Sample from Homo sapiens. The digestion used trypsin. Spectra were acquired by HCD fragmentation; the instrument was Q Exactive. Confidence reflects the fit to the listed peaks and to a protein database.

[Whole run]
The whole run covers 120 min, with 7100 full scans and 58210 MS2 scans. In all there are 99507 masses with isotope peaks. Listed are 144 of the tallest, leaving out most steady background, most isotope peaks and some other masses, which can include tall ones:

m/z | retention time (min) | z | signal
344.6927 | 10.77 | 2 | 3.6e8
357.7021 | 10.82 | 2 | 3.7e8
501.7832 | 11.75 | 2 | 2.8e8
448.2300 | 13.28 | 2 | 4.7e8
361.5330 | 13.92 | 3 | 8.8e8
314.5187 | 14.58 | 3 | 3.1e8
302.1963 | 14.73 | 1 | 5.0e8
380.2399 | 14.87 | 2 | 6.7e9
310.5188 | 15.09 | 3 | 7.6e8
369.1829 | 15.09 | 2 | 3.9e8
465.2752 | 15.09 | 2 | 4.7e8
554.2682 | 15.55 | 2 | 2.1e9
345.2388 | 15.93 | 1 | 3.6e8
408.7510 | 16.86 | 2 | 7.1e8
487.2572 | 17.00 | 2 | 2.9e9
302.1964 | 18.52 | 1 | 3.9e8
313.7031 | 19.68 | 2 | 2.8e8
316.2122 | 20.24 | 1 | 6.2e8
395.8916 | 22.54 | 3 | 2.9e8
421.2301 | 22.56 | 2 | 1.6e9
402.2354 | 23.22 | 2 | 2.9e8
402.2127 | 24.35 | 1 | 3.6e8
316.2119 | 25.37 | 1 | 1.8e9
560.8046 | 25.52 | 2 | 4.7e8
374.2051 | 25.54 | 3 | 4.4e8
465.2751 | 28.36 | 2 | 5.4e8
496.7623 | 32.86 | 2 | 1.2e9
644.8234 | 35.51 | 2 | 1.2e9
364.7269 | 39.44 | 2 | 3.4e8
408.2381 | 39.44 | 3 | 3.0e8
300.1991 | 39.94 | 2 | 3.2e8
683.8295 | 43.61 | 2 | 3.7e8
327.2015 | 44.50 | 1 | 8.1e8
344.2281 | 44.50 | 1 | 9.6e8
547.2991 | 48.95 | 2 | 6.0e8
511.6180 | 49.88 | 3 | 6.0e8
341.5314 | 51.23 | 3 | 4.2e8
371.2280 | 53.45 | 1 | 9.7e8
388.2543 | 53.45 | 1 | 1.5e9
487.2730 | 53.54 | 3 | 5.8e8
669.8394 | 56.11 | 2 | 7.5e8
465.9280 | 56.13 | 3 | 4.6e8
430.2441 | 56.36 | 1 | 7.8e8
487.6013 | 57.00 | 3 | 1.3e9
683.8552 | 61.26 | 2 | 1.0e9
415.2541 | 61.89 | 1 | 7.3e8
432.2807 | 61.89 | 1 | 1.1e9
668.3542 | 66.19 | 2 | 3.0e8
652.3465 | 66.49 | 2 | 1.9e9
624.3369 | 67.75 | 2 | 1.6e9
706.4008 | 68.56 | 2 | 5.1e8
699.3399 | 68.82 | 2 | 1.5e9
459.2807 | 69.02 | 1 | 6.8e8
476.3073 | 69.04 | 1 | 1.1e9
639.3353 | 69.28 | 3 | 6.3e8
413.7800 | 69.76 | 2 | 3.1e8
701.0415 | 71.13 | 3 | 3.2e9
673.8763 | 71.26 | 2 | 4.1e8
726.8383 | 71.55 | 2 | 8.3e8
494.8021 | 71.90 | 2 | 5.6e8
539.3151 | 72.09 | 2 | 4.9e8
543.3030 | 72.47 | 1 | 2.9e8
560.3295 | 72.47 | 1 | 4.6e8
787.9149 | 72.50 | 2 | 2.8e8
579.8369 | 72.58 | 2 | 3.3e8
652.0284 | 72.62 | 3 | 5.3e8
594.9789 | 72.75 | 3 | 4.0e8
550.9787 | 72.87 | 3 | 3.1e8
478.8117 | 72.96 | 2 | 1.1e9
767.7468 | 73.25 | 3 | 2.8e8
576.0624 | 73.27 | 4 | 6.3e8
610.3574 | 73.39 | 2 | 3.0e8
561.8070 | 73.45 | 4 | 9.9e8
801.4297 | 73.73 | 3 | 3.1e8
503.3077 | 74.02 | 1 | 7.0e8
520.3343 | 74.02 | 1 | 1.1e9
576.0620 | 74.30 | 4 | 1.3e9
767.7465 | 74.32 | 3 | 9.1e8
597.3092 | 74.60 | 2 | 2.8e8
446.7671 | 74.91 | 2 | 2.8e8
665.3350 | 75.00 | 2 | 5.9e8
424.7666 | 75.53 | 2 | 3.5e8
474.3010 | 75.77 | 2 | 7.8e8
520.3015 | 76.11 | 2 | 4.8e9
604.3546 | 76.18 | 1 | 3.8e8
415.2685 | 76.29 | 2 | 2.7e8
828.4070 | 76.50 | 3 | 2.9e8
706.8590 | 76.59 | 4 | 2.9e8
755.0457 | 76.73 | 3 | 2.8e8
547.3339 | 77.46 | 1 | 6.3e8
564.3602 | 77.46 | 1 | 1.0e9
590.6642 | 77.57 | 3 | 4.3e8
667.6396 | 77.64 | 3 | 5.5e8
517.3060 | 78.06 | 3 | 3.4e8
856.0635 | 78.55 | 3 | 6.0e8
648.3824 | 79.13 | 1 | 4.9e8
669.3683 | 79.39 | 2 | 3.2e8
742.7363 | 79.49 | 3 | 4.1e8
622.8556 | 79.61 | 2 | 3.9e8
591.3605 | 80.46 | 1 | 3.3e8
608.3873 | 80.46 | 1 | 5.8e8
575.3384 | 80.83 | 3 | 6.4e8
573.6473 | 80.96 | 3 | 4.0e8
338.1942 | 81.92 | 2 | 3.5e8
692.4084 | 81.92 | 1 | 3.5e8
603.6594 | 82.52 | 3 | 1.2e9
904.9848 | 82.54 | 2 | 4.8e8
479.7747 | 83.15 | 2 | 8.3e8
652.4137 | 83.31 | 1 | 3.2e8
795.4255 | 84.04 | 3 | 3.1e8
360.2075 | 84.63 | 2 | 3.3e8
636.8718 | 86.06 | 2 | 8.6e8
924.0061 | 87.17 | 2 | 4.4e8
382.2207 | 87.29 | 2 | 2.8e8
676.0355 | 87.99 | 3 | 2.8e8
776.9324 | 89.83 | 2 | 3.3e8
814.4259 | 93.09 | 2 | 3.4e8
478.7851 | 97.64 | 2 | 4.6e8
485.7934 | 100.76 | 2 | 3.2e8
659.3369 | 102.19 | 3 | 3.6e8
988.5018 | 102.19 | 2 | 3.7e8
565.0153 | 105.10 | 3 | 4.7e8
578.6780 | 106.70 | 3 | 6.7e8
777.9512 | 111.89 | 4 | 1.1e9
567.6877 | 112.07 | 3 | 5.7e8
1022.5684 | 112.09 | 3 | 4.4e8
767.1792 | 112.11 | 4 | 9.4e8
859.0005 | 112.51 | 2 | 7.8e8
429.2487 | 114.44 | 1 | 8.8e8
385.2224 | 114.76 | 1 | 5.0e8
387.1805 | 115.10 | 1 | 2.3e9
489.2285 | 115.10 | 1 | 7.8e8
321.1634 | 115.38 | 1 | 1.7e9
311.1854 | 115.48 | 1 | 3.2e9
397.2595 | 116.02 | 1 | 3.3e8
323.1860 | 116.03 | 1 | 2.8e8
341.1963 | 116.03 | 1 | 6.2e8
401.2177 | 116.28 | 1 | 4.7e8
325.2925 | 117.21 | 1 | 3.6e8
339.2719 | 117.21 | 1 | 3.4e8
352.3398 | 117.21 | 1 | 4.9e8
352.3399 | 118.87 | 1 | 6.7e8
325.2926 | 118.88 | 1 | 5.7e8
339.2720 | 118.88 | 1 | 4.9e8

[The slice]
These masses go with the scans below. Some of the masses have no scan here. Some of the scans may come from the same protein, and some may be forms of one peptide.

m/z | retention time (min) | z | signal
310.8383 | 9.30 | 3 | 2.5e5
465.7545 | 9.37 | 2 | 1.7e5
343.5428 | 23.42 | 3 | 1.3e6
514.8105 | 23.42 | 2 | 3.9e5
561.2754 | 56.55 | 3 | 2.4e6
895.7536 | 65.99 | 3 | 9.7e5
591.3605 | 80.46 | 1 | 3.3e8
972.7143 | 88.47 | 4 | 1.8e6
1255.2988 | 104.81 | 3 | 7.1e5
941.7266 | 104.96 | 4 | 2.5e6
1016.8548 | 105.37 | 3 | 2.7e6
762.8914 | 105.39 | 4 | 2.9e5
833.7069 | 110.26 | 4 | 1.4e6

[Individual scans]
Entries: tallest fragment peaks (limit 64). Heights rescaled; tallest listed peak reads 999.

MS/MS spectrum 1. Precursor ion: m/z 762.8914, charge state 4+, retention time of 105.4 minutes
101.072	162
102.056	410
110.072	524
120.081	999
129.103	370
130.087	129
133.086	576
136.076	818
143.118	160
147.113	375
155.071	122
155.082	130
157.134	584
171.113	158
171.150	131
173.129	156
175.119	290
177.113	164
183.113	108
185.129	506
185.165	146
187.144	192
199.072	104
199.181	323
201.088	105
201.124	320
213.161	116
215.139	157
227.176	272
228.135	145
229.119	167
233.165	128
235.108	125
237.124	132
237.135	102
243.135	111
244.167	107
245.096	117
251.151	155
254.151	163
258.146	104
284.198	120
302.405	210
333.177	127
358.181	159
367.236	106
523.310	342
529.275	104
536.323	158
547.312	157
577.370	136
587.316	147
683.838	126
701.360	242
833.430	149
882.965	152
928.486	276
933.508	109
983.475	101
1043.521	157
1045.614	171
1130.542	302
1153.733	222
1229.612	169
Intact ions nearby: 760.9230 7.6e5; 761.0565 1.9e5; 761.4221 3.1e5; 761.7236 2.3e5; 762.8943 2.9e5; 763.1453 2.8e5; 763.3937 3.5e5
Fragment matches:
m/z 102.056: imm E
m/z 110.072: imm H
m/z 120.081: imm F
m/z 129.103: y1-H2O
m/z 130.087: y1-NH3
m/z 136.076: imm Y
m/z 147.113: y1
m/z 157.134: a2
m/z 185.129: b2
m/z 258.146: y2-H2O
m/z 284.198: b3
m/z 333.177: y3
m/z 547.312: y5
m/z 683.838: y12^2
m/z 833.430: y15^2
m/z 882.965: y16^2
m/z 983.475: y9
m/z 1130.542: y10
m/z 1229.612: y11
ID: AIVESAENLEEVVSVLHVFGYTDTLGEK (confidence 0.90)
Source protein: UPF0415 protein C7orf25 (C7orf25, Q9BPX7)

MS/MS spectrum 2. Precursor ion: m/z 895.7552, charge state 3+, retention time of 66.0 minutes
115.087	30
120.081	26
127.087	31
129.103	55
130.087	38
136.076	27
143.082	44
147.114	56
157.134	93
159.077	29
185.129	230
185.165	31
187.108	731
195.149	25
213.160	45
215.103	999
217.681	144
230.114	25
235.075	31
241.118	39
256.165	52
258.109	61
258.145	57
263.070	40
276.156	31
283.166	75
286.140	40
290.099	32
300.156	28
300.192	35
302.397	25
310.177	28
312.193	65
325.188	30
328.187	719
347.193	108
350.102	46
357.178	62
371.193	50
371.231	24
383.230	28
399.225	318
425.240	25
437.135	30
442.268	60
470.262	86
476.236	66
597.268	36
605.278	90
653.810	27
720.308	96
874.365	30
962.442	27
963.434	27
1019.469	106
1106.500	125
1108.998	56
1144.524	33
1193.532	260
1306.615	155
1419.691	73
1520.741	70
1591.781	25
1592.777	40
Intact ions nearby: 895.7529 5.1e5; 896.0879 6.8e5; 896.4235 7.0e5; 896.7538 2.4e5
Fragment matches:
m/z 115.087: int AA-CO
m/z 129.103: y1-H2O
m/z 130.087: y1-NH3
m/z 143.082: int AA
m/z 147.114: y1
m/z 157.134: int LA-CO
m/z 159.077: int AS
m/z 185.129: int LA
m/z 185.165: int VL-CO
m/z 187.108: a2
m/z 213.160: int VL
m/z 215.103: b2
m/z 230.114: int AAS
m/z 235.075: int M[Oxidation]S
m/z 256.165: int LAA
m/z 258.145: y2-H2O
m/z 263.070: int DM[Oxidation]
m/z 276.156: y2
m/z 290.099: int SSD
m/z 300.192: a3
m/z 310.177: b3-H2O
m/z 328.187: b3
m/z 347.193: y3
m/z 350.102: int SDM[Oxidation]
m/z 371.231: a4
m/z 399.225: b4
m/z 437.135: int SSDM[Oxidation]
m/z 442.268: a5
m/z 470.262: b5
m/z 476.236: y4
m/z 597.268: y10^2
m/z 605.278: y5
m/z 653.810: y11^2
m/z 720.308: y6
m/z 962.442: y7
m/z 1019.469: y8
m/z 1106.500: y9
m/z 1193.532: y10
m/z 1306.615: y11
m/z 1419.691: y12
m/z 1520.741: y13
m/z 1591.781: y14
m/z 1592.777: y14+i
ID: DVLAASSDM[Oxidation]STATLLSSGK[GG]DEEAEK (confidence 0.99)
Source protein: HEAT repeat-containing protein 5B (HEATR5B, Q9P2D3)

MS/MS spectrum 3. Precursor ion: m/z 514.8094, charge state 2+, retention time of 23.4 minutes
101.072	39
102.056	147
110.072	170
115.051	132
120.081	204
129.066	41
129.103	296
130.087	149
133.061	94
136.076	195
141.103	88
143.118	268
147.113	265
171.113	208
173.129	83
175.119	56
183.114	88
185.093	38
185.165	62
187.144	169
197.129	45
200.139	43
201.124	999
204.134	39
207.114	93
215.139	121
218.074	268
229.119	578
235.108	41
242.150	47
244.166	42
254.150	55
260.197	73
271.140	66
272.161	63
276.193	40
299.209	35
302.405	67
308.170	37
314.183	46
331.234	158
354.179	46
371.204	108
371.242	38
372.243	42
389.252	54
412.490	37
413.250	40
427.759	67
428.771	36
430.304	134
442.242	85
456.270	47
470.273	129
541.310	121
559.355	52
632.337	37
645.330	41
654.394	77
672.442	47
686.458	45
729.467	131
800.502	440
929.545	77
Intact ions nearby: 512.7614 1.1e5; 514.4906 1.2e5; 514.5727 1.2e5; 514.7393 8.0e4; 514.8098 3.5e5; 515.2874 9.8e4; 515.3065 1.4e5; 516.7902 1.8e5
Fragment matches:
m/z 101.072: int AG-CO
m/z 102.056: imm E
m/z 129.066: int AG
m/z 129.103: y1-H2O
m/z 130.087: y1-NH3
m/z 143.118: int VA-CO
m/z 147.113: y1
m/z 171.113: int VA
m/z 201.124: a2
m/z 229.119: b2
m/z 260.197: y2
m/z 272.161: a3
m/z 331.234: y3
m/z 371.204: int AGK[GG]
m/z 413.250: int K[GG]VA
m/z 430.304: y4
m/z 456.270: y8-H2O^2
m/z 470.273: int AGK[GG]V
m/z 672.442: y5
m/z 729.467: y6
m/z 800.502: y7
m/z 929.545: y8
ID: VEAGK[GG]VAIK (confidence 0.99)
Source protein: UPF0415 protein C7orf25 (C7orf25, Q9BPX7)

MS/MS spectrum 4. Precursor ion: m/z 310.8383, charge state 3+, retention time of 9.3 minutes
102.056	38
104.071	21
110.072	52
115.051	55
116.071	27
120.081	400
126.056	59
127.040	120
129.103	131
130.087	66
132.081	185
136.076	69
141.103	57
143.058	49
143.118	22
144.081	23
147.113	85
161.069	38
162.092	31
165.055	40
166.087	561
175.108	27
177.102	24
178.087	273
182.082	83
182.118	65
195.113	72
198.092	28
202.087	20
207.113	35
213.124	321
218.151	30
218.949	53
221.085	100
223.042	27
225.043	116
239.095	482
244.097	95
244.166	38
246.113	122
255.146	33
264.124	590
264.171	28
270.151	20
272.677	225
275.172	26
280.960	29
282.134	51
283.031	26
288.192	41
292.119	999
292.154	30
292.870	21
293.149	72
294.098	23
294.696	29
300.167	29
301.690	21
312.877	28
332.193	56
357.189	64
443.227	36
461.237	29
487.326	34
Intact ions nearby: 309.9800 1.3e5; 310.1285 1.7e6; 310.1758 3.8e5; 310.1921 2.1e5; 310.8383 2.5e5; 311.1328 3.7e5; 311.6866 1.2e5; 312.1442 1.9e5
Fragment matches:
m/z 102.056: imm E
m/z 129.103: y1-H2O
m/z 130.087: y1-NH3
m/z 147.113: y1
m/z 218.151: y2
m/z 275.172: y3
m/z 300.167: b2
m/z 332.193: y4
m/z 357.189: b3
m/z 443.227: y5-H2O
m/z 461.237: y5
ID: K[GG]GGIEGGAK (confidence 0.90)
Source protein: UPF0415 protein C7orf25 (C7orf25, Q9BPX7)

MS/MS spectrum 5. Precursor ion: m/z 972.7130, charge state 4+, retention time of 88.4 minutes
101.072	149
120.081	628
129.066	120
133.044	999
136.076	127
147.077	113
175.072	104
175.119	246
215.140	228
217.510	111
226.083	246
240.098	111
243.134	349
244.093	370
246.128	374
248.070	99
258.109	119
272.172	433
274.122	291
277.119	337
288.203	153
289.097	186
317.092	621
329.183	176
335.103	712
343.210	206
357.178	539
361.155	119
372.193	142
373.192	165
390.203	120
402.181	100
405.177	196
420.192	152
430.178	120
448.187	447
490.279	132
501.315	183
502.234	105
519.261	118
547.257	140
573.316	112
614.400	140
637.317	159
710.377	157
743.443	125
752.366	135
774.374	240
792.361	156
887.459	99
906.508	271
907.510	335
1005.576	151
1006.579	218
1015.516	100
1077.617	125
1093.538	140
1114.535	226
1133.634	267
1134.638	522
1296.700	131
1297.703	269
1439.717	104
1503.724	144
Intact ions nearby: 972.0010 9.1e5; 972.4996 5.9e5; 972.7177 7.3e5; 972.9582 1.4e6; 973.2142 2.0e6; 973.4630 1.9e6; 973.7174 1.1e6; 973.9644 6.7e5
Fragment matches:
m/z 101.072: imm Q
m/z 120.081: imm F
m/z 133.044: imm C(cam)
m/z 147.077: a2
m/z 175.072: b2
m/z 175.119: y1
m/z 272.172: y2
m/z 289.097: int GC[Carbamidomethyl]A
m/z 317.092: b3-H2O
m/z 335.103: b3
m/z 343.210: y3
m/z 361.155: int SC[Carbamidomethyl]L
m/z 373.192: int C[Carbamidomethyl]LV
m/z 402.181: int C[Carbamidomethyl]LQ
m/z 420.192: a4
m/z 430.178: b4-H2O
m/z 448.187: b4
m/z 490.279: y4
m/z 519.261: a5
m/z 547.257: b5
m/z 573.316: y5-CH4SO
m/z 637.317: y5
m/z 710.377: y6-CH4SO
m/z 752.366: y12^2
m/z 774.374: y6
m/z 887.459: y7
m/z 1015.516: y8
m/z 1114.535: y30^3
m/z 1439.717: y12-CH4SO
m/z 1503.724: y12
ID: SSC[Carbamidomethyl]LVGC[Carbamidomethyl]AITQDHSDSLVQAAAISC[Carbamidomethyl]LQQLHM[Oxidation]FAPR (confidence 0.90)
Source protein: HEAT repeat-containing protein 5B (HEATR5B, Q9P2D3)
Another precursor seems to contribute: ELFEQYGAVYEINVLR, 2+, precursor 972.00. Ions: b2 243.134, y2 288.203, b3 390.203, y4 501.315, y5 614.400, y6 743.443, y7 906.508, y8 1005.576, y10 1133.634, y11 1296.700

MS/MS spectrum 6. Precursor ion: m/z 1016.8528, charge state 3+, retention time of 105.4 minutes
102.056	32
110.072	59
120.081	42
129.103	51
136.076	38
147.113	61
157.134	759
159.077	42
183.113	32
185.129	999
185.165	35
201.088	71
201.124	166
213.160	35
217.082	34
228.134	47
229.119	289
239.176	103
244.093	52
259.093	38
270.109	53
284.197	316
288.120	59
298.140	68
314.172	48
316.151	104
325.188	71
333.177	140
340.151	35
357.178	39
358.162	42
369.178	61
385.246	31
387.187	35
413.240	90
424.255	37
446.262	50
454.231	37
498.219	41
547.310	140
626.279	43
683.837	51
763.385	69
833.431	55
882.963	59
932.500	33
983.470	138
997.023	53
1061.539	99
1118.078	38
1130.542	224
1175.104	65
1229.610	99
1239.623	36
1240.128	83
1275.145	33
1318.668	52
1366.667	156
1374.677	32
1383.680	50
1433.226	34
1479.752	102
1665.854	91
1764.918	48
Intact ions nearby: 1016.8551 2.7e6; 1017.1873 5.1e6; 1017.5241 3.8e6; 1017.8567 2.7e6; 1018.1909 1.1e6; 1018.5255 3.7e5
The same neutral mass as scan 1, in a different charge state and at about the same time. Shared peaks include that scan's y3, y5, y9, y10, y11, y12^2, y15^2 and y16^2.
Fragment matches:
m/z 102.056: imm E
m/z 110.072: imm H
m/z 120.081: imm F
m/z 129.103: y1-H2O
m/z 136.076: imm Y
m/z 147.113: y1
m/z 157.134: a2
m/z 159.077: int SA
m/z 185.129: b2
m/z 185.165: int IV-CO
m/z 201.088: int AE
m/z 201.124: int VE-CO
m/z 213.160: int IV
m/z 217.082: int ES
m/z 228.134: int NL
m/z 229.119: int VE
m/z 244.093: int EN
m/z 259.093: int EE
m/z 270.109: int ESA-H2O
m/z 284.197: b3
m/z 288.120: int ESA
m/z 316.151: y3-NH3
m/z 333.177: y3
m/z 340.151: int EEV-H2O
m/z 357.178: int ENL
m/z 358.162: int EEV
m/z 385.246: a4
m/z 387.187: int VESA
m/z 413.240: b4
m/z 446.262: y4
m/z 547.310: y5
m/z 683.837: y12^2
m/z 763.385: y7
m/z 833.431: y15^2
m/z 882.963: y16^2
m/z 932.500: y17^2
m/z 983.470: y9
m/z 997.023: y18^2
m/z 1061.539: y19^2
m/z 1118.078: y20^2
m/z 1130.542: y10
m/z 1175.104: y21^2
m/z 1229.610: y11
m/z 1239.623: y22^2
m/z 1240.128: y22^2+i
m/z 1275.145: y23^2
m/z 1318.668: y24^2
m/z 1366.667: y12
m/z 1374.677: y25-NH3^2
m/z 1479.752: y13
m/z 1665.854: y15
m/z 1764.918: y16
ID: AIVESAENLEEVVSVLHVFGYTDTLGEK (confidence 0.99)
Source protein: UPF0415 protein C7orf25 (C7orf25, Q9BPX7)

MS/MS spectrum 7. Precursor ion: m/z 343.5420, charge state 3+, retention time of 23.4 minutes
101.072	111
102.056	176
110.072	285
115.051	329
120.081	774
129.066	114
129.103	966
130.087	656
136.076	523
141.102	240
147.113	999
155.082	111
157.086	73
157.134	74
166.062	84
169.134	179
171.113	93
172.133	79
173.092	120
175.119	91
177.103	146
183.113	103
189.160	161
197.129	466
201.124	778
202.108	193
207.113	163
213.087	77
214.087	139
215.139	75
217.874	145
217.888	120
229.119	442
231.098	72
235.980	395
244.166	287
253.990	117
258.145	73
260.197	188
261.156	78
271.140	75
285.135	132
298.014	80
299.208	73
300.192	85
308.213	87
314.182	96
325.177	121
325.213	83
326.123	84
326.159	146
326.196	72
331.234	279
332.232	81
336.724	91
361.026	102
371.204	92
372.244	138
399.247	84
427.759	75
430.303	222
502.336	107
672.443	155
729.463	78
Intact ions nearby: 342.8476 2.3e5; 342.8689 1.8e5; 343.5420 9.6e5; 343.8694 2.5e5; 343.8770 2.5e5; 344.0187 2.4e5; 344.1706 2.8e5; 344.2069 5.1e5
Same neutral mass as scan 3, in a different charge state and at about the same time. The peaks in common include that scan's b2, y1, y2, y3, y4, y5 and y6.
Fragment matches:
m/z 102.056: imm E
m/z 129.103: y1-H2O
m/z 130.087: y1-NH3
m/z 147.113: y1
m/z 201.124: a2
m/z 229.119: b2
m/z 260.197: y2
m/z 331.234: y3
m/z 336.724: y5^2
m/z 371.204: int AGK[GG]
m/z 430.303: y4
m/z 672.443: y5
m/z 729.463: y6
ID: VEAGK[GG]VAIK (confidence 0.99)
Source protein: UPF0415 protein C7orf25 (C7orf25, Q9BPX7)

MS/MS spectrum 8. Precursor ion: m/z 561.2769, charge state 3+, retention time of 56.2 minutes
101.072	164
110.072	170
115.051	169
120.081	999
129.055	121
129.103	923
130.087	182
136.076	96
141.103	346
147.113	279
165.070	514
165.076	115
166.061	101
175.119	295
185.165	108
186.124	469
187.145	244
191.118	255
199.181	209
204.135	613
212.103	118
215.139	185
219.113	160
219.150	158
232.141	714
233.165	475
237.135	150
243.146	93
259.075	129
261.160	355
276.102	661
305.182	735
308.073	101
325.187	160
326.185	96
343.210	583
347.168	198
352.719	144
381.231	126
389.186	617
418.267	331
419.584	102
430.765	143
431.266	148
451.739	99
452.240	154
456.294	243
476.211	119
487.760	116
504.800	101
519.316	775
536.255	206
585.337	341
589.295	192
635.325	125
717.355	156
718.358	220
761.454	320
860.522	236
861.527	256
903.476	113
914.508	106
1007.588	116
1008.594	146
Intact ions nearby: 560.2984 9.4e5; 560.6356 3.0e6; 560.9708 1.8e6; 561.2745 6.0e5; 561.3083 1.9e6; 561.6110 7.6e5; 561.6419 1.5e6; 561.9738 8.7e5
Fragment matches:
m/z 175.119: y1
m/z 308.073: b2
m/z 326.185: y3-NH3
m/z 343.210: y3
m/z 456.294: y4
m/z 585.337: y5
m/z 914.508: y7
ID: M[Oxidation]C[Carbamidomethyl]SLM[Oxidation]LSK[GG]ELPAR (confidence 0.90)
Source protein: Eukaryotic translation initiation factor 4 gamma 2 (EIF4G2, P78344)

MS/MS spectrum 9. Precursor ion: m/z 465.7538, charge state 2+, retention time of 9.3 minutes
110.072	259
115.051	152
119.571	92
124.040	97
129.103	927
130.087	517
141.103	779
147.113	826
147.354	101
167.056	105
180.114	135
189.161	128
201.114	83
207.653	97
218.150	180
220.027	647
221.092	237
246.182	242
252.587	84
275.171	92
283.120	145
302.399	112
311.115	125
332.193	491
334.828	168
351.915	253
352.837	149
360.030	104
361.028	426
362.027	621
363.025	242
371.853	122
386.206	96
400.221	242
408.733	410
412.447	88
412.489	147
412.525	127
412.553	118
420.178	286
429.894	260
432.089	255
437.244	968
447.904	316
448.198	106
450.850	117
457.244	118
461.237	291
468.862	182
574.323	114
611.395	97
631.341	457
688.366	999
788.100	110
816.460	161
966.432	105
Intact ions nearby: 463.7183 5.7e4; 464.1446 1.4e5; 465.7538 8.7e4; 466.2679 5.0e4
The same neutral mass as scan 4, at another charge and at about the same time. Shared peaks include scan 4's y1, y2, y3, y4 and y5.
Fragment matches:
m/z 129.103: y1-H2O
m/z 130.087: y1-NH3
m/z 147.113: y1
m/z 218.150: y2
m/z 275.171: y3
m/z 332.193: y4
m/z 457.244: p-NH3^2
m/z 461.237: y5
m/z 574.323: y6
m/z 631.341: y7
m/z 688.366: y8
ID: K[GG]GGIEGGAK (confidence 0.99)
Source protein: UPF0415 protein C7orf25 (C7orf25, Q9BPX7)

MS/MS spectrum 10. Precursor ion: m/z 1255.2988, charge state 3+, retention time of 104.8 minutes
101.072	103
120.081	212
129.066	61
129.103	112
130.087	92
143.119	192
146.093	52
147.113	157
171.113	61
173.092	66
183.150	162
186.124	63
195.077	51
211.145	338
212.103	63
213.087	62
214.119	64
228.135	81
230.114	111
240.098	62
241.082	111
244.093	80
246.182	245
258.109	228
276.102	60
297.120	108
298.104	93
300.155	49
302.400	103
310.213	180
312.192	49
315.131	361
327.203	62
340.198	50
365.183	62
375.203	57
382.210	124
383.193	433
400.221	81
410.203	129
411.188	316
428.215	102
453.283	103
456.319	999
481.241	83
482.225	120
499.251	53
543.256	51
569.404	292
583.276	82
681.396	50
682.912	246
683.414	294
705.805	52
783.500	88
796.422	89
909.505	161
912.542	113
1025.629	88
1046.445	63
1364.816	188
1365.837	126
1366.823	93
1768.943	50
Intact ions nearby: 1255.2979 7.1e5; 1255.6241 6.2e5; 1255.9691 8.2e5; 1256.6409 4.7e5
Fragment matches:
m/z 101.072: a1
m/z 120.081: imm F
m/z 129.103: y1-H2O
m/z 130.087: y1-NH3
m/z 143.119: int GI-CO
m/z 147.113: y1
m/z 171.113: int GI
m/z 173.092: int AT
m/z 183.150: int IP-CO
m/z 186.124: int NV-CO
m/z 211.145: int IP
m/z 214.119: int NV
m/z 228.135: int LN
m/z 230.114: a2
m/z 240.098: b2-H2O
m/z 241.082: b2-NH3
m/z 244.093: int DQ
m/z 246.182: y2
m/z 258.109: b2
m/z 276.102: int M[Oxidation]Q
m/z 297.120: b3-H2O
m/z 298.104: b3-NH3
m/z 300.155: int EGI
m/z 310.213: int PLV
m/z 315.131: b3
m/z 327.203: int LNV
m/z 340.198: int PK[GG]
m/z 375.203: int FLN
m/z 400.221: a4
m/z 410.203: b4-H2O
m/z 411.188: b4-NH3
m/z 428.215: b4
m/z 453.283: int PK[GG]L
m/z 456.319: y4
m/z 481.241: b5-H2O
m/z 482.225: b5-NH3
m/z 499.251: b5
m/z 569.404: y5
m/z 583.276: b6-NH3
m/z 681.396: int PK[GG]LEV
m/z 682.912: y11^2
m/z 683.414: y11^2+i
m/z 783.500: y7
m/z 796.422: int PK[GG]LEVD
m/z 912.542: y8
m/z 1025.629: y9
m/z 1046.445: b10-NH3
m/z 1364.816: y11
ID: QEGIATSDNFM[Oxidation]QAFLNVLDQC[Carbamidomethyl]PK[GG]LEVDIPLVK picked at isotope +1 (confidence 0.80)
Source protein: Eukaryotic translation initiation factor 4 gamma 2 (EIF4G2, P78344), if the peptide is right

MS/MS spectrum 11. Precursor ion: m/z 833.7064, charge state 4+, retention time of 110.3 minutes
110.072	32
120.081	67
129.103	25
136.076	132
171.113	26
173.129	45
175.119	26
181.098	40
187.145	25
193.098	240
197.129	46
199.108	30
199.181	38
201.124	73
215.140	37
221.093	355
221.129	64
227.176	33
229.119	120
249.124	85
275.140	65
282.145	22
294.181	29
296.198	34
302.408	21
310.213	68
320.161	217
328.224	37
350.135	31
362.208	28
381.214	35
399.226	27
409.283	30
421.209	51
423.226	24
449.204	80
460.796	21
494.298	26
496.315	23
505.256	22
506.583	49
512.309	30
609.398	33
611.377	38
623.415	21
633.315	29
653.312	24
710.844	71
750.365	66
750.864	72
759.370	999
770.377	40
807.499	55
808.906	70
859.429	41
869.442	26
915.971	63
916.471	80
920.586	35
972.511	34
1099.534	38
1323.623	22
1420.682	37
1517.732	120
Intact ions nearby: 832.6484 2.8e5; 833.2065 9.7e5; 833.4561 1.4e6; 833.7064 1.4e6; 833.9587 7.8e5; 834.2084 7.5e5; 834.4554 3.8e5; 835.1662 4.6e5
Fragment matches:
m/z 110.072: imm H
m/z 136.076: imm Y
m/z 171.113: int LG
m/z 173.129: int LS-CO
m/z 175.119: y1
m/z 181.098: int PT-H2O
m/z 187.145: int TL-CO
m/z 193.098: a2
m/z 197.129: int VP
m/z 199.108: int PT
m/z 199.181: int LL-CO
m/z 201.124: int LS
m/z 215.140: int TL
m/z 221.093: b2
m/z 227.176: int LL
m/z 229.119: int VE
m/z 282.145: int PPS
m/z 294.181: int VPP
m/z 310.213: int LTL-H2O
m/z 320.161: b3
m/z 328.224: int LTL
m/z 381.214: int VPPS
m/z 399.226: int PTLS
m/z 421.209: a4
m/z 449.204: b4
m/z 505.256: y4
m/z 506.583: y13^3
m/z 512.309: int PTLSL
m/z 611.377: int PTLSLV
m/z 633.315: y5
m/z 653.312: y11-H2O^2
m/z 710.844: y12^2
m/z 750.365: y13-H2O^2
m/z 750.864: y13-H2O^2+i
m/z 759.370: y13^2
m/z 770.377: y6
m/z 808.906: y14^2
m/z 859.429: y15^2
m/z 869.442: y7
m/z 915.971: y16^2
m/z 916.471: y16^2+i
m/z 972.511: y17^2
m/z 1099.534: y9
m/z 1323.623: y11
m/z 1420.682: y12
m/z 1517.732: y13
ID: GYVEPTLSLVLTLLLTVPPSHTEVHQC[Carbamidomethyl]LGR picked at isotope +2 (confidence 0.99)
Source protein: HEAT repeat-containing protein 5B (HEATR5B, Q9P2D3)

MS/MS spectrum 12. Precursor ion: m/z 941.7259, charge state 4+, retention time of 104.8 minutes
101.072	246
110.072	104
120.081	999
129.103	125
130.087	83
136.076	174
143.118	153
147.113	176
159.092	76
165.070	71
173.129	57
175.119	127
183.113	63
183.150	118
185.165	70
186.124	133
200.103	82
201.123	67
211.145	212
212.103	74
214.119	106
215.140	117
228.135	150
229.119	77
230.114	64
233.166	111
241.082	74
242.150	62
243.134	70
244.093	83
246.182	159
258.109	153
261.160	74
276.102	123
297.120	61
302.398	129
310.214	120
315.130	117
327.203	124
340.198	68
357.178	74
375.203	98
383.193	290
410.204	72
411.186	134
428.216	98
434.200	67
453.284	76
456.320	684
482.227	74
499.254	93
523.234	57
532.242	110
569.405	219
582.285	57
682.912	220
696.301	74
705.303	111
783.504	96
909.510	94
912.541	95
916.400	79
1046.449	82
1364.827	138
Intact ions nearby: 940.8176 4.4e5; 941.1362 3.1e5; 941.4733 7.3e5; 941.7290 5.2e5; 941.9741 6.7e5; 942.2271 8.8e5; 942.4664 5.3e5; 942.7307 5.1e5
Fragment matches:
m/z 101.072: a1
m/z 120.081: imm F
m/z 129.103: y1-H2O
m/z 130.087: y1-NH3
m/z 147.113: y1
m/z 183.150: int IP-CO
m/z 186.124: int NV-CO
m/z 200.103: int QA
m/z 201.123: int LD-CO
m/z 211.145: int IP
m/z 214.119: int NV
m/z 215.140: int LE-CO
m/z 228.135: int LN
m/z 229.119: int LD
m/z 230.114: a2
m/z 233.166: int FL-CO
m/z 241.082: b2-NH3
m/z 242.150: int GIA
m/z 243.134: int LE
m/z 244.093: int DQ
m/z 246.182: y2
m/z 258.109: b2
m/z 261.160: int FL
m/z 276.102: int M[Oxidation]Q
m/z 297.120: b3-H2O
m/z 310.214: int PLV
m/z 315.130: b3
m/z 327.203: int LNV
m/z 340.198: int PK[GG]
m/z 357.178: int LDQ
m/z 375.203: int FLN
m/z 410.204: b4-H2O
m/z 411.186: b4-NH3
m/z 428.216: b4
m/z 453.284: int PK[GG]L
m/z 456.320: y4
m/z 482.227: b5-NH3
m/z 499.254: b5
m/z 569.405: y5
m/z 582.285: b6-H2O
m/z 682.912: y11^2
m/z 783.504: y7
m/z 912.541: y8
m/z 916.400: b9
m/z 1046.449: b10-NH3
m/z 1364.827: y11
ID: QEGIATSDNFM[Oxidation]QAFLNVLDQC[Carbamidomethyl]PK[GG]LEVDIPLVK picked at isotope +1 (confidence 0.85)
Source protein: Eukaryotic translation initiation factor 4 gamma 2 (EIF4G2, P78344)

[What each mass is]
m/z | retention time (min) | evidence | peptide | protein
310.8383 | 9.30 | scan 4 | K[GG]GGIEGGAK | C7orf25
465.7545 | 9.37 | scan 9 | K[GG]GGIEGGAK | C7orf25
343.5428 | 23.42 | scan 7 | VEAGK[GG]VAIK | C7orf25
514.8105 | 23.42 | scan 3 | VEAGK[GG]VAIK | C7orf25
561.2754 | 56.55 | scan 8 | M[Oxidation]C[Carbamidomethyl]SLM[Oxidation]LSK[GG]ELPAR | EIF4G2
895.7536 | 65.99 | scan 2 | DVLAASSDM[Oxidation]STATLLSSGK[GG]DEEAEK | HEATR5B
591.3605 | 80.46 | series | probably an ethoxylated polymer, in a series with steps of C2H4O | -
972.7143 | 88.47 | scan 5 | SSC[Carbamidomethyl]LVGC[Carbamidomethyl]AITQDHSDSLVQAAAISC[Carbamidomethyl]LQQLHM[Oxidation]FAPR | HEATR5B
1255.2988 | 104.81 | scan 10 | QEGIATSDNFM[Oxidation]QAFLNVLDQC[Carbamidomethyl]PK[GG]LEVDIPLVK picked at isotope +1 (uncertain) | EIF4G2, if the peptide is right
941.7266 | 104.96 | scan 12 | QEGIATSDNFM[Oxidation]QAFLNVLDQC[Carbamidomethyl]PK[GG]LEVDIPLVK picked at isotope +1 | EIF4G2
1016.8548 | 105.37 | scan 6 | AIVESAENLEEVVSVLHVFGYTDTLGEK | C7orf25
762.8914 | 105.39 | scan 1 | AIVESAENLEEVVSVLHVFGYTDTLGEK | C7orf25
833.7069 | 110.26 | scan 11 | GYVEPTLSLVLTLLLTVPPSHTEVHQC[Carbamidomethyl]LGR picked at isotope +2 | HEATR5B

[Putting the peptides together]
- Scans 1, 3, 4, 6, 7 and 9: 3 peptides of UPF0415 protein C7orf25 (C7orf25, Q9BPX7). These scans cover residues 29-37, 52-60 and 74-101 of its 421 residues.
- Scans 2, 5 and 11: 3 peptides of HEAT repeat-containing protein 5B (HEATR5B, Q9P2D3). These scans cover residues 972-1001, 1026-1060 and 1194-1218 of its 2071 residues.
- Scans 8 and 12: 2 peptides of Eukaryotic translation initiation factor 4 gamma 2 (EIF4G2, P78344). These scans cover residues 281-293 and 609-640 of its 907 residues. Scan 10 may belong here too.